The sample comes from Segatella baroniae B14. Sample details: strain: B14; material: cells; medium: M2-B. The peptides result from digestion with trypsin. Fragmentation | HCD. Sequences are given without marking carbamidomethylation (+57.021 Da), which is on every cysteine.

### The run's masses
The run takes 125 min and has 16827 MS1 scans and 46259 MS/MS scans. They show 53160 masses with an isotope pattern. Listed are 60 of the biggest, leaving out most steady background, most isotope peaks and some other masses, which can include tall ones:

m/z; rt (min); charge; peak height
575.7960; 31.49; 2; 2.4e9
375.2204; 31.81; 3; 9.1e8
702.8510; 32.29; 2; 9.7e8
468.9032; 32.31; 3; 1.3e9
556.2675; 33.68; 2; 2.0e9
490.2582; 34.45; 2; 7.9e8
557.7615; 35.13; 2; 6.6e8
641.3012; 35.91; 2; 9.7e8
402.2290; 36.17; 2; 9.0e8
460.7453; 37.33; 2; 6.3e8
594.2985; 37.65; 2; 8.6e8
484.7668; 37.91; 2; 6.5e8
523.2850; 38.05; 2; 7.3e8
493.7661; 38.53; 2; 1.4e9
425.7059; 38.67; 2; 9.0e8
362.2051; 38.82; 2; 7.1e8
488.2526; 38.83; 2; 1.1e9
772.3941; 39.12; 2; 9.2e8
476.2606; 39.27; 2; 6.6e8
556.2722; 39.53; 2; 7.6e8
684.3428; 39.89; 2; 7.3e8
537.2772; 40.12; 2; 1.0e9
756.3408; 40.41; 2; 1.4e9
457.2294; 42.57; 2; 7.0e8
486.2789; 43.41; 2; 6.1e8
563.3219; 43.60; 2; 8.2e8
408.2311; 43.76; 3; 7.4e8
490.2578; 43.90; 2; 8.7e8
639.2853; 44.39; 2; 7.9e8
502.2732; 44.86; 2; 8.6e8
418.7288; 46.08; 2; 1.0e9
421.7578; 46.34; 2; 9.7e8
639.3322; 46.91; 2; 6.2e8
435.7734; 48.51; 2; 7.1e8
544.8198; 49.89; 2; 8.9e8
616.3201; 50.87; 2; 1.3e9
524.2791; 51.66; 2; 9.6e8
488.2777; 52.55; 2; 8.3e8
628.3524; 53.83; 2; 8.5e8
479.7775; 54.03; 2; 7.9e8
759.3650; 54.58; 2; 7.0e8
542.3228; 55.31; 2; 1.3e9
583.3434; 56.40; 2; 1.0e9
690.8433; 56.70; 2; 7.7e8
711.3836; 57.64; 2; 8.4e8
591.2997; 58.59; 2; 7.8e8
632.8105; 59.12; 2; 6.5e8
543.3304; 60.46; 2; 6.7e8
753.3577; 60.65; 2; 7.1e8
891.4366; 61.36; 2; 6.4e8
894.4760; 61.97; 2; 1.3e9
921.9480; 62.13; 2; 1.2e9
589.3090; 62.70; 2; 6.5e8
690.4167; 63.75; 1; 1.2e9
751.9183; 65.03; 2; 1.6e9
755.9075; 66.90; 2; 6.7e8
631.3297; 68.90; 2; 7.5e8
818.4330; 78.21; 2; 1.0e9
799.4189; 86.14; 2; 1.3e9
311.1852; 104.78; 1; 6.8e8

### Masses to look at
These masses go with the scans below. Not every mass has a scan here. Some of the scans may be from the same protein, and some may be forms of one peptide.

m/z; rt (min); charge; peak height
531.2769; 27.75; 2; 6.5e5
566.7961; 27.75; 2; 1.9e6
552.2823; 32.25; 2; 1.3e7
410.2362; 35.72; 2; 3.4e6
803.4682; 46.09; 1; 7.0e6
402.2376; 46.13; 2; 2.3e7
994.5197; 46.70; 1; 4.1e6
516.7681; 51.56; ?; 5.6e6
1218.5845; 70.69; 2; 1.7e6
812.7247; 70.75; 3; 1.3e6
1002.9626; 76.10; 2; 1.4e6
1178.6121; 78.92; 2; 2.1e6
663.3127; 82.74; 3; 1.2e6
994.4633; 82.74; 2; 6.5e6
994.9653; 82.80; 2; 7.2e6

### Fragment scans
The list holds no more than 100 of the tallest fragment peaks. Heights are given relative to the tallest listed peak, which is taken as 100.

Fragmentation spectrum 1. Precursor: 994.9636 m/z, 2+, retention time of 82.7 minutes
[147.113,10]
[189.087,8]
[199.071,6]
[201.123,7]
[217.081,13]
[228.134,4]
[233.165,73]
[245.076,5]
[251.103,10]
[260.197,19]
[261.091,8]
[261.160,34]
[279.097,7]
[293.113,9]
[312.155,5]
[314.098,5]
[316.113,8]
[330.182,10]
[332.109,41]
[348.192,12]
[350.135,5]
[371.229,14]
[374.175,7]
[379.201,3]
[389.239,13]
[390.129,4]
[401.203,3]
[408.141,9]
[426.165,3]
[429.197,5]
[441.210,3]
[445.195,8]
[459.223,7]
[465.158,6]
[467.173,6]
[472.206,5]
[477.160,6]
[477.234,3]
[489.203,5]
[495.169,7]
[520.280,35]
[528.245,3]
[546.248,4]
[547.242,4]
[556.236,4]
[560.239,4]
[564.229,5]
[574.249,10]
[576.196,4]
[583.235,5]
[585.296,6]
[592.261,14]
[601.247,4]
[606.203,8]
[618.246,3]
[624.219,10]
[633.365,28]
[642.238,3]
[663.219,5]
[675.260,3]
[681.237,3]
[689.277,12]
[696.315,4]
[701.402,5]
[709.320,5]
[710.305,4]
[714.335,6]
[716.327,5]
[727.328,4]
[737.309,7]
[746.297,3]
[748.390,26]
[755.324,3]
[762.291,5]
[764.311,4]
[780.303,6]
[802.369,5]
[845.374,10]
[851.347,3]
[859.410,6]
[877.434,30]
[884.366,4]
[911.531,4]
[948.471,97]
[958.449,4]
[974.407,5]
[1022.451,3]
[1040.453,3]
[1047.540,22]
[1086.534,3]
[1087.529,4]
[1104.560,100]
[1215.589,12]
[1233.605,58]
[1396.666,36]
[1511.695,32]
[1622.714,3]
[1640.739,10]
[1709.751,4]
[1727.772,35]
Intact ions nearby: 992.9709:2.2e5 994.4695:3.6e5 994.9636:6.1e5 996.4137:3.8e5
Assignments:
mz,ion
147.113,y1
189.087,internal SE-CO
199.071,internal SE-H2O
201.123,internal LS
217.081,internal SE
228.134,internal GVA
233.165,a2
245.076,internal ED
251.103,internal DY-CO
260.197,y2
261.091,internal ME
261.160,b2
279.097,internal DY
293.113,internal YE
314.098,internal SED-H2O
316.113,internal AED
330.182,b3-H2O
332.109,internal SED
348.192,b3
350.135,internal YEG
371.229,y3-H2O
374.175,internal IME
389.239,y3
390.129,internal EDY-H2O
408.141,internal EDY
429.197,internal AEDI
445.195,internal LSED
459.223,b4-H2O
477.234,b4
489.203,internal EDIM
495.169,internal SEDY
520.280,y4
574.249,b5-H2O
592.261,b5
633.365,y5
727.328,a6
737.309,b6-H2O
748.390,y6
755.324,b6
877.434,y7
884.366,b7
948.471,y8
1022.451,b9-H2O
1040.453,b9
1047.540,y9
1087.529,y10-NH3
1104.560,y10
1215.589,y11-H2O
1233.605,y11
1396.666,y12
1511.695,y13
1622.714,y14-H2O
1640.739,y14
1709.751,y15-H2O
1727.772,y15
Likeliest peptide: FLSEDYEGVAEDIMELK as its M+1 isotope
Probability: 0.99
Not ruled out: -
From: Deoxyribose-phosphate aldolase (deoC, D8DXN3, Segatella baroniae)

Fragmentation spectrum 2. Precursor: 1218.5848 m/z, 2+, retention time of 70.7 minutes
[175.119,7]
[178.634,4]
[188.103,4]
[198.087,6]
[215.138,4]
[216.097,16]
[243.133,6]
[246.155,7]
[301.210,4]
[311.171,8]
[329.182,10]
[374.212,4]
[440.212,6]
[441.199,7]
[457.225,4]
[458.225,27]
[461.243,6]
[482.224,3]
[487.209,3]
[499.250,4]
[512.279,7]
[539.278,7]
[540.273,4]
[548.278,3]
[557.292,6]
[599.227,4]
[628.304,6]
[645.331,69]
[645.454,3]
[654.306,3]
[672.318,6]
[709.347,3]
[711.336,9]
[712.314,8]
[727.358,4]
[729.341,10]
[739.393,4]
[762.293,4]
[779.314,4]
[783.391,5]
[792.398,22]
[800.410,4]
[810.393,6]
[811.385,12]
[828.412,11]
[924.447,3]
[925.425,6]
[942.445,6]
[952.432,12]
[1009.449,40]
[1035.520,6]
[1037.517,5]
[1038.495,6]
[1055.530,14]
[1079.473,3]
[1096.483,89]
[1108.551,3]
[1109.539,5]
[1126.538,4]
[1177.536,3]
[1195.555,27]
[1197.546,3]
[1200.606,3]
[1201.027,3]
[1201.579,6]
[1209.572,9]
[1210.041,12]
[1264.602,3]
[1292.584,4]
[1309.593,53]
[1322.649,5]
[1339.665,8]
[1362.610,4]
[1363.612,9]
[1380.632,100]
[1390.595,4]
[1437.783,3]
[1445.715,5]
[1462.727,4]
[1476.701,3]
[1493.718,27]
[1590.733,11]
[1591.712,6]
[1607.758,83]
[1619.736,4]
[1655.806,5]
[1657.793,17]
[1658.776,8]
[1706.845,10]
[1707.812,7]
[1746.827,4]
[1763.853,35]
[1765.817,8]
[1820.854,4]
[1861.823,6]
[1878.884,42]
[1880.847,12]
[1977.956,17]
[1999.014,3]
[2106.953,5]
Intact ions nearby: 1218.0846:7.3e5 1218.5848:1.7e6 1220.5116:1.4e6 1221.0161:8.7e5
Assignments:
mz,ion
175.119,y1
188.103,a2
198.087,b2-H2O
215.138,internal TL
216.097,b2
243.133,internal LE
246.155,y2
311.171,b3-H2O
329.182,b3
374.212,y3
440.212,b4-H2O
441.199,b4-NH3
457.225,internal LEVD
458.225,b4
461.243,y4
539.278,b5-H2O
540.273,b5-NH3
548.278,y5
557.292,b5
628.304,y6-NH3
645.331,y6
654.306,b6-H2O
672.318,b6
711.336,b7-H2O
712.314,b7-NH3
729.341,b7
792.398,y7
800.410,a8
810.393,b8-H2O
811.385,b8-NH3
828.412,b8
924.447,b9-H2O
925.425,b9-NH3
942.445,b9
952.432,y8
1009.449,y9
1037.517,b10-H2O
1038.495,b10-NH3
1055.530,b10
1079.473,y10-NH3
1096.483,y10
1108.551,b11-H2O
1109.539,b11-NH3
1177.536,y11-H2O
1195.555,y11
1209.572,parent-NH3 2+
1292.584,y12-NH3
1309.593,y12
1322.649,b13-NH3
1339.665,b13
1362.610,y13-H2O
1363.612,y13-NH3
1380.632,y13
1476.701,y14-NH3
1493.718,y14
1590.733,y15-NH3
1607.758,y15
1706.845,y16
1746.827,y17-NH3
1763.853,y17
1861.823,y18-NH3
1878.884,y18
1977.956,y19
Likeliest peptide: NTLEVDGVNIANVSGCFPSSQAR as its M+1 isotope
Probability: 0.99
Not ruled out: -
From: Deoxyribose-phosphate aldolase (deoC, D8DXN3, Segatella baroniae)

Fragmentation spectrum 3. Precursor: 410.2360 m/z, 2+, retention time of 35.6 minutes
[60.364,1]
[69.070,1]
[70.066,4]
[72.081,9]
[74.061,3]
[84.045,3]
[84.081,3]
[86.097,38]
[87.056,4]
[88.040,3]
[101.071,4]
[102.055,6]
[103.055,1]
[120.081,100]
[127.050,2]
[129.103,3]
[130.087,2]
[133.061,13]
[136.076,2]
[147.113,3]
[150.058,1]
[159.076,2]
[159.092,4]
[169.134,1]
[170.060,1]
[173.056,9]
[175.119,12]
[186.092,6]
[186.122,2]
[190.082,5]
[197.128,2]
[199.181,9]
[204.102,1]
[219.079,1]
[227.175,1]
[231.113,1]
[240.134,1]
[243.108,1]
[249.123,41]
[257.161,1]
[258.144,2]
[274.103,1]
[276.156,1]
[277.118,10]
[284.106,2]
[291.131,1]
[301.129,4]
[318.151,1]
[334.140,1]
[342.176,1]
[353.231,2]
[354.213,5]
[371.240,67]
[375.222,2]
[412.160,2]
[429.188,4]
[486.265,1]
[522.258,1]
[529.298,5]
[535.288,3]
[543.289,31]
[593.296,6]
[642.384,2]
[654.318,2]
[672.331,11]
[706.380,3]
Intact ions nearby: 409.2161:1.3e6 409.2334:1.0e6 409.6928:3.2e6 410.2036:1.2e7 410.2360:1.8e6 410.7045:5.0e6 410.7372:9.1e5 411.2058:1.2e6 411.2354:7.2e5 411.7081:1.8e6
Assignments:
mz,ion
72.081,immonium V
84.045,immonium E-H2O
84.081,immonium K-NH3
86.097,immonium L/I
102.055,immonium E
129.103,y1-H2O
130.087,y1-NH3
147.113,y1
199.181,a2
227.175,b2
258.144,y2-H2O
276.156,y2
375.222,y3
522.258,y4
529.298,y5-CH4SO
593.296,y5
642.384,y6-CH4SO
706.380,y6
Likeliest peptide: ILAM(+15.99)VEK
Probability: 0.99
Not ruled out: -
From: Deoxyribose-phosphate aldolase (deoC, D8DXN3, Segatella baroniae)
Probable second peptide in the scan: FEGDPVR (2+), giving y1 175.119, b2 277.118, b3 334.140, y3 371.240, y4 486.265, y5 543.289, y6 672.331

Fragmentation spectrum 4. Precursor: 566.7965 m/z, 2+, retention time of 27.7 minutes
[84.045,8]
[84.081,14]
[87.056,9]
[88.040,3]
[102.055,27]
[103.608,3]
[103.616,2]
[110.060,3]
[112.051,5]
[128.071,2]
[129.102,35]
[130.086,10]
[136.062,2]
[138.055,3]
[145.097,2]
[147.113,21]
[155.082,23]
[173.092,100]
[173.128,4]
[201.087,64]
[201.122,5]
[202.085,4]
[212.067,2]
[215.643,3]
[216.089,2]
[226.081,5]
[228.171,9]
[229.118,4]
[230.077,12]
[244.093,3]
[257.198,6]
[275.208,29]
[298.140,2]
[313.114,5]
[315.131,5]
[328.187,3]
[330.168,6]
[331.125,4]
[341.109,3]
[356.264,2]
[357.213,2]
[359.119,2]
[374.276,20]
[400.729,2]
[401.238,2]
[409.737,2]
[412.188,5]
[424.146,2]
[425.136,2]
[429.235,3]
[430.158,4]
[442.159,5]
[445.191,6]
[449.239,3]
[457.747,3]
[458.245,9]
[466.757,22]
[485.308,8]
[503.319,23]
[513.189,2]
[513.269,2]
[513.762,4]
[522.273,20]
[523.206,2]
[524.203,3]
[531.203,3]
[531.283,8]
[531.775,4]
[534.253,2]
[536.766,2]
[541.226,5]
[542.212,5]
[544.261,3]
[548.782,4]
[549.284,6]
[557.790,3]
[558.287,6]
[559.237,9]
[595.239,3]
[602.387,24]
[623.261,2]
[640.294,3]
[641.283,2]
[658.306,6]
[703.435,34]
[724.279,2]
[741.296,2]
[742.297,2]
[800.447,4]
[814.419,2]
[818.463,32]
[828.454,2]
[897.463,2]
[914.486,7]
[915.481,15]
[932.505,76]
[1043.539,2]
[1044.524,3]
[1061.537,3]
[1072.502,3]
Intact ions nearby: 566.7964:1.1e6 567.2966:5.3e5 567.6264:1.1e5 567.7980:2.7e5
Assignments:
mz,ion
84.045,immonium E-H2O
84.081,immonium K-NH3
87.056,immonium N
88.040,immonium D
102.055,immonium E
129.102,y1-H2O
130.086,y1-NH3
147.113,y1
173.092,a2
173.128,internal TV-CO
201.087,b2
201.122,internal TV
226.081,internal EN-H2O
228.171,internal VK
229.118,internal VE
230.077,internal ND
244.093,internal EN
257.198,y2-H2O
275.208,y2
313.114,internal NDT-H2O
315.131,b3
328.187,internal VEV
330.168,internal TVE
331.125,internal NDT
341.109,internal END-H2O
356.264,y3-H2O
357.213,internal EVK
359.119,internal END
374.276,y3
400.729,y7-H2O 2+
409.737,y7 2+
429.235,internal TVEV
430.158,b4
445.191,internal DTVE
457.747,y8-H2O 2+
458.245,y8-NH3 2+
466.757,y8 2+
485.308,y4-H2O
503.319,y4
513.189,b5-H2O
522.273,y9-H2O 2+
531.203,b5
531.283,y9 2+
557.790,parent-H2O 2+
558.287,parent-NH3 2+
602.387,y5
703.435,y6
800.447,y7-H2O
818.463,y7
915.481,y8-NH3
932.505,y8
1043.539,y9-H2O
1044.524,y9-NH3
Likeliest peptide: AENDTVEVKK
Probability: 0.99
Not ruled out: -
From: Deoxyribose-phosphate aldolase (deoC, D8DXN3, Segatella baroniae)

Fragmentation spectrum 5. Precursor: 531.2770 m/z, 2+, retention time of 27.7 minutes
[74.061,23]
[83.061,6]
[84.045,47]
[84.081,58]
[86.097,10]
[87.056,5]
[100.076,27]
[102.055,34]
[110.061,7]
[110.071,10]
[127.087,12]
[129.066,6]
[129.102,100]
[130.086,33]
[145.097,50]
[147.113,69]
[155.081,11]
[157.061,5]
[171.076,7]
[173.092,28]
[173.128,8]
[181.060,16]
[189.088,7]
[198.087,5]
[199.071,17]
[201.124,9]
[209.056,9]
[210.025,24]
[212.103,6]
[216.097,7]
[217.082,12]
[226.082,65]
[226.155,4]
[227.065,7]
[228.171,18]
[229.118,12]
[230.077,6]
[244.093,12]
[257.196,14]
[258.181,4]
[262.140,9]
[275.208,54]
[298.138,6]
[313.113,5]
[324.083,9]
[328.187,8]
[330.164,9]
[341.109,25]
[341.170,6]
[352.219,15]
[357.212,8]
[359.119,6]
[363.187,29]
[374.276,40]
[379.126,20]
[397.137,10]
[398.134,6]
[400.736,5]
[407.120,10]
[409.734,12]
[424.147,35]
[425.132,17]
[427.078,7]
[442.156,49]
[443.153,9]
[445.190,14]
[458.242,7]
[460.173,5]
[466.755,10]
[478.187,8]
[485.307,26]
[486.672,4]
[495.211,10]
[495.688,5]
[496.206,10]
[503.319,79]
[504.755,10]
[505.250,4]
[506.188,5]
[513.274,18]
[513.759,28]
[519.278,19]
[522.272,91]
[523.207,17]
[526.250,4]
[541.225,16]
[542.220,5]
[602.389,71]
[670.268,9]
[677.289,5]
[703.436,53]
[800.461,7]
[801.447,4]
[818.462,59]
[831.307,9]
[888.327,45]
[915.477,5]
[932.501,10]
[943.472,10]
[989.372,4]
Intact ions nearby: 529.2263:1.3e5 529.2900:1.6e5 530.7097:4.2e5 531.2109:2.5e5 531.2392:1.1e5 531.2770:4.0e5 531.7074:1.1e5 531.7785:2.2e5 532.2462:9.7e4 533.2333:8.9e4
Against scan 4, the neutral mass is about 71.04 Da lighter. The two peak together, so the shorter may have broken off the longer in the ion source. Recurring here: that scan's y3, y4, y5, y6, y7, y7 2+, y8 and y8 2+. Moved by the same mass: scan 4's b3 to 244.093 (b2 here), b4 to 359.119 (b3 here).
Assignments:
mz,ion
74.061,immonium T
84.045,immonium E-H2O
84.081,immonium K-NH3
87.056,immonium N
102.055,a1
129.102,y1-H2O
130.086,y1-NH3
147.113,y1
173.128,internal TV-CO
189.088,internal DT-CO
199.071,internal DT-H2O
201.124,internal TV
216.097,a2
217.082,internal DT
226.082,b2-H2O
227.065,b2-NH3
228.171,internal VK
229.118,internal VE
230.077,internal ND
244.093,b2
257.196,y2-H2O
258.181,y2-NH3
275.208,y2
328.187,internal VEV
330.164,internal TVE
341.109,b3-H2O
352.219,y6 2+
357.212,internal EVK
359.119,b3
374.276,y3
409.734,y7 2+
442.156,b4-H2O
445.190,internal DTVE
458.242,y8-NH3 2+
466.755,y8 2+
485.307,y4-H2O
503.319,y4
522.272,parent-H2O 2+
541.225,b5-H2O
602.389,y5
670.268,b6-H2O
703.436,y6
818.462,y7
915.477,y8-NH3
932.501,y8
Likeliest peptide: ENDTVEVKK
Probability: 0.99
Not ruled out: -
From: Deoxyribose-phosphate aldolase (deoC, D8DXN3, Segatella baroniae)

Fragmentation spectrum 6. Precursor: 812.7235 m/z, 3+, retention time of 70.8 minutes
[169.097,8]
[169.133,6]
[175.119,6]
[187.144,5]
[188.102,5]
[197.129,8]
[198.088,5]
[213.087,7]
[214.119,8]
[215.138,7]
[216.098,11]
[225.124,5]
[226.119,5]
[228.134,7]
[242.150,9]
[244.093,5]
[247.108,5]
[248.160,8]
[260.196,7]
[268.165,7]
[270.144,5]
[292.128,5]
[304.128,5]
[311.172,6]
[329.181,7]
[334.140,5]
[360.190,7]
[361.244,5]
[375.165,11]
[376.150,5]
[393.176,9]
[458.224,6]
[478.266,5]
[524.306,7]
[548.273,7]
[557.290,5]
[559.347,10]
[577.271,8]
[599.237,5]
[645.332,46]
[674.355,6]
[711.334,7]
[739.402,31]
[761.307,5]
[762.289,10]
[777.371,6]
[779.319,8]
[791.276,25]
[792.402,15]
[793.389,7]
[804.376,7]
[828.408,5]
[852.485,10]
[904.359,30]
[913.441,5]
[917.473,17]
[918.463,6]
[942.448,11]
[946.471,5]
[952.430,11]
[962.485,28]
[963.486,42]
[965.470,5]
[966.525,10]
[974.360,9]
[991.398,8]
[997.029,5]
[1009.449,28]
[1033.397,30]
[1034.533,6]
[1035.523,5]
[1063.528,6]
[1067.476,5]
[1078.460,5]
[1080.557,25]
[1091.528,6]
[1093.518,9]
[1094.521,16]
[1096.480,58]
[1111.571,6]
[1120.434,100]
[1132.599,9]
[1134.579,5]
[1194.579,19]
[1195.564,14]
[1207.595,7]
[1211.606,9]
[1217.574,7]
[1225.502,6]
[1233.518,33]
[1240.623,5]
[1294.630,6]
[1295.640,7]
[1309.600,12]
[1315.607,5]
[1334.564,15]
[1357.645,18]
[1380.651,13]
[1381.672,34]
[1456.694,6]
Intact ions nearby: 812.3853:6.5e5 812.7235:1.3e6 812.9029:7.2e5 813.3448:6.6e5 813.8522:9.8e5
Assignments:
mz,ion
175.119,y1
188.102,a2
198.088,b2-H2O
216.098,b2
311.172,b3-H2O
329.181,b3
458.224,b4
548.273,y5
557.290,b5
645.332,y6
711.334,b7-H2O
792.402,y7
804.376,y15 2+
828.408,b8
942.448,b9
952.430,y8
1009.449,y9
1078.460,y10-H2O
1096.480,y10
1195.564,y11
1240.623,b12
1309.600,y12
1380.651,y13
Likeliest peptide: NTLEVDGVNIANVSGCFPSSQAR as its M+1 isotope
Probability: 0.98
Not ruled out: -
From: Deoxyribose-phosphate aldolase (deoC, D8DXN3, Segatella baroniae)

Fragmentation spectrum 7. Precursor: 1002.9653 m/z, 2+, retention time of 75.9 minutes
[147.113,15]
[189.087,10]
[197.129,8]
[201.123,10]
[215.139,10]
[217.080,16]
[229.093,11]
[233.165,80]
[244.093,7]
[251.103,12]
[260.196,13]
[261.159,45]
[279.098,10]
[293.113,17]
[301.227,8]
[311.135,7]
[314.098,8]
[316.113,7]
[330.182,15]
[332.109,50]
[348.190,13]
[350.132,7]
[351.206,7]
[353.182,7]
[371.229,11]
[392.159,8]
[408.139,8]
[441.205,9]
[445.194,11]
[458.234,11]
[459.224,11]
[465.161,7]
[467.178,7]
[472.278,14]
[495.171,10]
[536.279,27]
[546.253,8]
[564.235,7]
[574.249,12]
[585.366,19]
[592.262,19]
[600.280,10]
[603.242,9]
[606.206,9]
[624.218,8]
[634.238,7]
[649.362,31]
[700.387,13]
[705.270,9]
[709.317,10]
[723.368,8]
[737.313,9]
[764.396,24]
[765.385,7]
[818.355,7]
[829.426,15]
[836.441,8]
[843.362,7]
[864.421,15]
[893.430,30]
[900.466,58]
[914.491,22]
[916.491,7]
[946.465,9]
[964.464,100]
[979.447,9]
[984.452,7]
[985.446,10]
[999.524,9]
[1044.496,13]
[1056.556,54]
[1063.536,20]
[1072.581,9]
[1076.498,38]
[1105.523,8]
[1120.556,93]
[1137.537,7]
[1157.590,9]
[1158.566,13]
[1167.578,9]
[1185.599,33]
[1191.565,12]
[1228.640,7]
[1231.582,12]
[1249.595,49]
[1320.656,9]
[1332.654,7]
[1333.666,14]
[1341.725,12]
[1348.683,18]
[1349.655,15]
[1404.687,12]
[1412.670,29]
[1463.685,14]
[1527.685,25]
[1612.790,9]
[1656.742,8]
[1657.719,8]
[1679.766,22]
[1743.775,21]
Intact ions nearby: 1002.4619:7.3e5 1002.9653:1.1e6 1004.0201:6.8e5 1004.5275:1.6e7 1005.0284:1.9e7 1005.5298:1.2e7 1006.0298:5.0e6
Assignments:
mz,ion
147.113,y1
189.087,internal SE-CO
201.123,internal LS
217.080,internal SE
233.165,a2
251.103,internal DY-CO
260.196,y2
261.159,b2
279.098,internal DY
293.113,internal YE
314.098,internal SED-H2O
316.113,internal AED
330.182,b3-H2O
332.109,internal SED
348.190,b3
371.229,y3-H2O
408.139,internal EDY
445.194,internal LSED
459.224,b4-H2O
465.161,internal DYEG
472.278,y4-CH4SO
495.171,internal SEDY
536.279,y4
574.249,b5-H2O
585.366,y5-CH4SO
592.262,b5
649.362,y5
700.387,y6-CH4SO
737.313,b6-H2O
764.396,y6
829.426,y7-CH4SO
893.430,y7
900.466,y8-CH4SO
946.465,y8-H2O
964.464,y8
1056.556,y10-CH4SO
1063.536,y9
1120.556,y10
1185.599,y11-CH4SO
1231.582,y11-H2O
1249.595,y11
1412.670,y12
1463.685,y13-CH4SO
1527.685,y13
1656.742,y14
1679.766,y15-CH4SO
1743.775,y15
Likeliest peptide: FLSEDYEGVAEDIM(+15.99)ELK as its M+1 isotope
Probability: 0.99
Not ruled out: -
From: Deoxyribose-phosphate aldolase (deoC, D8DXN3, Segatella baroniae)

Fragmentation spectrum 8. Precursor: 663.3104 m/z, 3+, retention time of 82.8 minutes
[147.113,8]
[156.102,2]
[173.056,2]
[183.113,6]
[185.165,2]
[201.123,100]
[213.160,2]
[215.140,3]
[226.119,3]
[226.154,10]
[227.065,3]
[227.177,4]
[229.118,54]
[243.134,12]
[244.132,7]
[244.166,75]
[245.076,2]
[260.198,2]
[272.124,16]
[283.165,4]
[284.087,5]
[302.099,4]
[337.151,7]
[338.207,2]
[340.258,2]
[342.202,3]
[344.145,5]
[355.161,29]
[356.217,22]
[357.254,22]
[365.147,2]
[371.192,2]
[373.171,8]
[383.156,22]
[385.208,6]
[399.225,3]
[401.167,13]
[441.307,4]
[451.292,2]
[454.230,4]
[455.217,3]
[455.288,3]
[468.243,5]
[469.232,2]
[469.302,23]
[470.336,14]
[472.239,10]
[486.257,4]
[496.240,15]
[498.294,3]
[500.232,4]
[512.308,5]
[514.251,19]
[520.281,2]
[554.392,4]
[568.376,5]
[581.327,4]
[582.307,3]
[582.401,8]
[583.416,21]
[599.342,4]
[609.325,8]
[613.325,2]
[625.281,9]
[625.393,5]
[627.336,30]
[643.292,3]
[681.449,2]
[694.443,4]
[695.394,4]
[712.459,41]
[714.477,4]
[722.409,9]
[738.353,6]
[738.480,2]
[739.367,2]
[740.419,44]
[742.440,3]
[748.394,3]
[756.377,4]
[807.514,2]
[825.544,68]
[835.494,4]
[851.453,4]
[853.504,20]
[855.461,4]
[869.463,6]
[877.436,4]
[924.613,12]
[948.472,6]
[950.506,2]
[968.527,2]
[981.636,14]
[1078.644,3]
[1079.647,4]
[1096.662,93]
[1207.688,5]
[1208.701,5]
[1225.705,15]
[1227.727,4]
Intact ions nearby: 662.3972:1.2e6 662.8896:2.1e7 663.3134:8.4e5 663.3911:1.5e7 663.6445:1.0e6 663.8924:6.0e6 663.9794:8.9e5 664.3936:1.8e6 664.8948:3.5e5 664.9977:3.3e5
Assignments:
mz,ion
147.113,y1
260.198,y2
520.281,y4
748.394,y6
877.436,y7
948.472,y8
Likeliest peptide: FLSEDYEGVAEDIMELK
Probability: 0.90
Not ruled out: -
From: Deoxyribose-phosphate aldolase (deoC, D8DXN3, Segatella baroniae)
Probable second peptide in the scan: VENGVLEILLPK (2+), giving b2 229.118, y2 244.166, y4 470.336, y5 583.416, y6 712.459, y7 825.544, y8 924.613, y9 981.636

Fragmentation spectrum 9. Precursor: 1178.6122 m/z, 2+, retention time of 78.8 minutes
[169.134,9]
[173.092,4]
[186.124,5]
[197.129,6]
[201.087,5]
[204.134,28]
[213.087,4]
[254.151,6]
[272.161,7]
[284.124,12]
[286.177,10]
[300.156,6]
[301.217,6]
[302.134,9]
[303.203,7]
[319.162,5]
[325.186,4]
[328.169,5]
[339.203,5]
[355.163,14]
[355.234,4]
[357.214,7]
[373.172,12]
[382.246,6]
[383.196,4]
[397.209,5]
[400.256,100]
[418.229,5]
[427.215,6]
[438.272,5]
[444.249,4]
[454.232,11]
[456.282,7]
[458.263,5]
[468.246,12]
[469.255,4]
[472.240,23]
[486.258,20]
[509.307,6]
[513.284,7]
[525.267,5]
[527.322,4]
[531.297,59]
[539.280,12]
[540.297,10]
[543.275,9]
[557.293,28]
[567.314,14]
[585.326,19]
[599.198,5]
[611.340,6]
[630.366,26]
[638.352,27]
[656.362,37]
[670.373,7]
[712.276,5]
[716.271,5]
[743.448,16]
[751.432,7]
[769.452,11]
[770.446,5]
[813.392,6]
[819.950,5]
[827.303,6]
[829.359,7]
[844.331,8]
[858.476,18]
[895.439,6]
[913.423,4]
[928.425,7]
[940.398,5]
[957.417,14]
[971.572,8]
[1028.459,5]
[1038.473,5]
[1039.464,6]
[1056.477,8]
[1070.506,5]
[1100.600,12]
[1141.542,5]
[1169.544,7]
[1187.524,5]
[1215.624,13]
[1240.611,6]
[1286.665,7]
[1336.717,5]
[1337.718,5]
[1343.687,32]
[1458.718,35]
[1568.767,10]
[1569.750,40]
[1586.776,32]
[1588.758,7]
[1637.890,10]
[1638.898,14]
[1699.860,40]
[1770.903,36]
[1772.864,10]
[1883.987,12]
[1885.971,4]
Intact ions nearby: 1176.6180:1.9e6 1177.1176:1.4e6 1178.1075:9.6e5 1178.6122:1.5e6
Assignments:
mz,ion
169.134,internal PV-CO
173.092,internal TA
186.124,y2-H2O
197.129,internal PV
201.087,internal AE
204.134,y2
254.151,internal PVG
272.161,a3
284.124,internal AET-H2O
286.177,y3-NH3
300.156,b3
302.134,internal AET
303.203,y3
328.169,internal VMP
357.214,internal TALA
373.172,internal AETA
382.246,y4-H2O
383.196,b4-H2O
400.256,y4
444.249,a5
454.232,b5-H2O
472.240,b5
531.297,y5
567.314,b6-H2O
585.326,b6
630.366,y6
638.352,b7-H2O
656.362,b7
743.448,y7
751.432,b8-H2O
769.452,b8
858.476,y8
1100.600,y10
1215.624,y11
1286.665,y12
1343.687,y13
1458.718,y14
1568.767,y15-H2O
1569.750,y15-NH3
1586.776,y15
1699.860,y16
1770.903,y17
1883.987,y18
Likeliest peptide: VAETALAIQDGADEIDIVMPVGK as its M+1 isotope
Probability: 0.99
Not ruled out: -
From: Deoxyribose-phosphate aldolase (deoC, D8DXN3, Segatella baroniae)

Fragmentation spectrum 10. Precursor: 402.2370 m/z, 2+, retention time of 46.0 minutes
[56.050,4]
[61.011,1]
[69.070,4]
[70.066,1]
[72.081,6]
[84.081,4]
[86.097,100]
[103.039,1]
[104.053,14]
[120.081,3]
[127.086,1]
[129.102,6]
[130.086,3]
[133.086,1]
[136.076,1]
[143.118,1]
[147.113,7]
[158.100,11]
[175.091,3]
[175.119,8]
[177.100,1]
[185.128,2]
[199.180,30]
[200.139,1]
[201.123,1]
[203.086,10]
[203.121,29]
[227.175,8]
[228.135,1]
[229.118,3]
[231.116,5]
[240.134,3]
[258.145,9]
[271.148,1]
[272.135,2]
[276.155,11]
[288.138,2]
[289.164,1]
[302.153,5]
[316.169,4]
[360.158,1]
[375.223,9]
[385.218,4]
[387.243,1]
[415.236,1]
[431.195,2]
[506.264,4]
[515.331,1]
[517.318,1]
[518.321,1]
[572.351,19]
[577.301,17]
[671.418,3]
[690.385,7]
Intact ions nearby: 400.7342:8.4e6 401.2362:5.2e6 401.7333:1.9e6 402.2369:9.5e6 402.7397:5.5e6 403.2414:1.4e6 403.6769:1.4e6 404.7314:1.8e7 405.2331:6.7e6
Compared with scan 3, this peptide measures about 16.00 Da lighter. The peaks in common include scan 3's b2, y1, y2 and y3. Shifted by that mass: that scan's y4 to 506.264, y5 to 577.301, y6 to 690.385.
Assignments:
mz,ion
72.081,immonium V
84.081,immonium K-NH3
86.097,immonium L/I
104.053,immonium M
129.102,y1-H2O
130.086,y1-NH3
147.113,y1
175.091,internal AM-CO
185.128,internal LA
199.180,a2
201.123,internal VE-CO
203.086,internal AM
203.121,internal MV-CO
227.175,b2
229.118,internal VE
231.116,internal MV
258.145,y2-H2O
276.155,y2
302.153,internal AMV
316.169,internal LAM
360.158,internal MVE
375.223,y3
415.236,internal LAMV
431.195,internal AMVE
506.264,y4
577.301,y5
690.385,y6
Likeliest peptide: ILAMVEK
Probability: 0.99
Not ruled out: -
From: Deoxyribose-phosphate aldolase (deoC, D8DXN3, Segatella baroniae)

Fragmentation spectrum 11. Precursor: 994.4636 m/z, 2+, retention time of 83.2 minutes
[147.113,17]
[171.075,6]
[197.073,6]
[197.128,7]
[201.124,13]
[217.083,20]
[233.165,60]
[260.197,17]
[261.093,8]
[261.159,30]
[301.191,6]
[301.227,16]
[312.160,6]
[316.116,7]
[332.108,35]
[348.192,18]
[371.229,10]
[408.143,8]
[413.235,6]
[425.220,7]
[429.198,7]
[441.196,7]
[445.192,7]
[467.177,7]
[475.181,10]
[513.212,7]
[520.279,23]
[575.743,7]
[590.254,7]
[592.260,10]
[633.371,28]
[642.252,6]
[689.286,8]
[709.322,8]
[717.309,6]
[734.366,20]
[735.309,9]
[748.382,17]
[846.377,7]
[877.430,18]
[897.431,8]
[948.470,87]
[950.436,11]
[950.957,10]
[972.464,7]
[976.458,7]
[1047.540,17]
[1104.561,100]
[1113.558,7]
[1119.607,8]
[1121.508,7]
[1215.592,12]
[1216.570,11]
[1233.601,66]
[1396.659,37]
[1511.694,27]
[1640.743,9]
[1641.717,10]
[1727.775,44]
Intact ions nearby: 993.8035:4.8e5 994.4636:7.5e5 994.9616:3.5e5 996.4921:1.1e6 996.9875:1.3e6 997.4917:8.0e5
Same neutral mass as scan 8, at another charge and at about the same time. The peaks in common include scan 8's y1, y2, y4, y6, y7 and y8.
Assignments:
mz,ion
147.113,y1
201.124,internal LS
217.083,internal SE
233.165,a2
260.197,y2
261.159,b2
316.116,internal AED
332.108,internal SED
348.192,b3
371.229,y3-H2O
408.143,internal EDY
429.198,internal AEDI
445.192,internal LSED
520.279,y4
592.260,b5
633.371,y5
748.382,y6
877.430,y7
948.470,y8
1047.540,y9
1104.561,y10
1215.592,y11-H2O
1216.570,y11-NH3
1233.601,y11
1396.659,y12
1511.694,y13
1640.743,y14
1727.775,y15
Likeliest peptide: FLSEDYEGVAEDIMELK
Probability: 0.99
Not ruled out: -
From: Deoxyribose-phosphate aldolase (deoC, D8DXN3, Segatella baroniae)

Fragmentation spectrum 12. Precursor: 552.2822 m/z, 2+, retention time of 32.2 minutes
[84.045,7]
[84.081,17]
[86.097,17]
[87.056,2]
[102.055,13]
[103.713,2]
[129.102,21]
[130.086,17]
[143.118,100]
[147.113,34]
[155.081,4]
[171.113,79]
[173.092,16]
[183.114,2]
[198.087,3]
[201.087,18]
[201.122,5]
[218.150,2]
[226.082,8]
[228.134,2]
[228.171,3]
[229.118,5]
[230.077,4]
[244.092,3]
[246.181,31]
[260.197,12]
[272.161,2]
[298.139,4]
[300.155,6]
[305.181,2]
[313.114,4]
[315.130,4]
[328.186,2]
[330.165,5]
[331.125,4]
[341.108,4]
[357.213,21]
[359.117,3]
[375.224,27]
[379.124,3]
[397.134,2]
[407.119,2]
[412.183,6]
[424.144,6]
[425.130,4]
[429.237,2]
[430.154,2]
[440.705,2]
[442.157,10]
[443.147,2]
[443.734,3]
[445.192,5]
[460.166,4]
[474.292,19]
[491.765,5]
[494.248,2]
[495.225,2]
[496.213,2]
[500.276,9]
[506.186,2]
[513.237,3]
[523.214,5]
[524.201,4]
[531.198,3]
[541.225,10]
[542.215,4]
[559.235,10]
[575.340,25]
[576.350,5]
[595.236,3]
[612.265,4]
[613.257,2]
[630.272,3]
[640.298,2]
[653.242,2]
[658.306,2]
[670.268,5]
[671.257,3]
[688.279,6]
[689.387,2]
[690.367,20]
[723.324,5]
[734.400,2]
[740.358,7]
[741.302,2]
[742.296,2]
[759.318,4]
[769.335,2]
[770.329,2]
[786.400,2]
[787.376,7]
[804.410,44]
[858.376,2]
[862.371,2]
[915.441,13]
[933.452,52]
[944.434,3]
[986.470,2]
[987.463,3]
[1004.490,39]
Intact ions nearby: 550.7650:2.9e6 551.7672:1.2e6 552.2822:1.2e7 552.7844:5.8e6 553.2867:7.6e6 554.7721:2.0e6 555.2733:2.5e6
Assignments:
mz,ion
84.045,immonium E-H2O
84.081,immonium K-NH3
87.056,immonium N
102.055,immonium E
129.102,y1-H2O
130.086,y1-NH3
143.118,a2
147.113,y1
171.113,b2
173.092,internal AE-CO
183.114,internal TV-H2O
201.087,internal AE
201.122,internal TV
226.082,internal EN-H2O
228.171,y2-H2O
229.118,internal VE
230.077,internal ND
244.092,internal EN
246.181,y2
272.161,a3
300.155,b3
313.114,internal NDT-H2O
315.130,internal AEN
328.186,internal VEV
330.165,internal TVE
331.125,internal NDT
341.108,internal END-H2O
357.213,y3-H2O
359.117,internal END
375.224,y3
429.237,internal TVEV
430.154,internal AEND
445.192,internal DTVE
460.166,internal ENDT
474.292,y4
575.340,y5
612.265,b6-H2O
630.272,b6
690.367,y6
786.400,y7-H2O
787.376,y7-NH3
804.410,y7
858.376,b8
915.441,y8-H2O
933.452,y8
986.470,y9-H2O
987.463,y9-NH3
1004.490,y9
Likeliest peptide: VAENDTVEVK
Probability: 0.99
Not ruled out: -
From: Deoxyribose-phosphate aldolase (deoC, D8DXN3, Segatella baroniae)

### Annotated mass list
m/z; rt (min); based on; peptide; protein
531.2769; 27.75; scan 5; ENDTVEVKK; deoC
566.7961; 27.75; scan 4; AENDTVEVKK; deoC
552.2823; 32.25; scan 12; VAENDTVEVK; deoC
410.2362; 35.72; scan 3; ILAM(+15.99)VEK; deoC
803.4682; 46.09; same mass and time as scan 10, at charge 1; ILAMVEK; deoC
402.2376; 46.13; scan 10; ILAMVEK; deoC
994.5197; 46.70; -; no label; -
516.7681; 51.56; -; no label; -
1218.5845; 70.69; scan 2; NTLEVDGVNIANVSGCFPSSQAR as its M+1 isotope; deoC
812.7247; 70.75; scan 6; NTLEVDGVNIANVSGCFPSSQAR as its M+1 isotope; deoC
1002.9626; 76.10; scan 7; FLSEDYEGVAEDIM(+15.99)ELK as its M+1 isotope; deoC
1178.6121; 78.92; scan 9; VAETALAIQDGADEIDIVMPVGK as its M+1 isotope; deoC
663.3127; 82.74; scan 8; FLSEDYEGVAEDIMELK; deoC
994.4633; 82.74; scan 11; FLSEDYEGVAEDIMELK; deoC
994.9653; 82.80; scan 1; FLSEDYEGVAEDIMELK as its M+1 isotope; deoC

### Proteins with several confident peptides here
- Scans 1, 2, 3, 4, 5, 6, 7, 8, 9, 10, 11 and 12: 7 peptides of Deoxyribose-phosphate aldolase (deoC, D8DXN3, Segatella baroniae). These scans cover residues 59-69, 89-95, 124-146 and 151-190 of its 321 residues.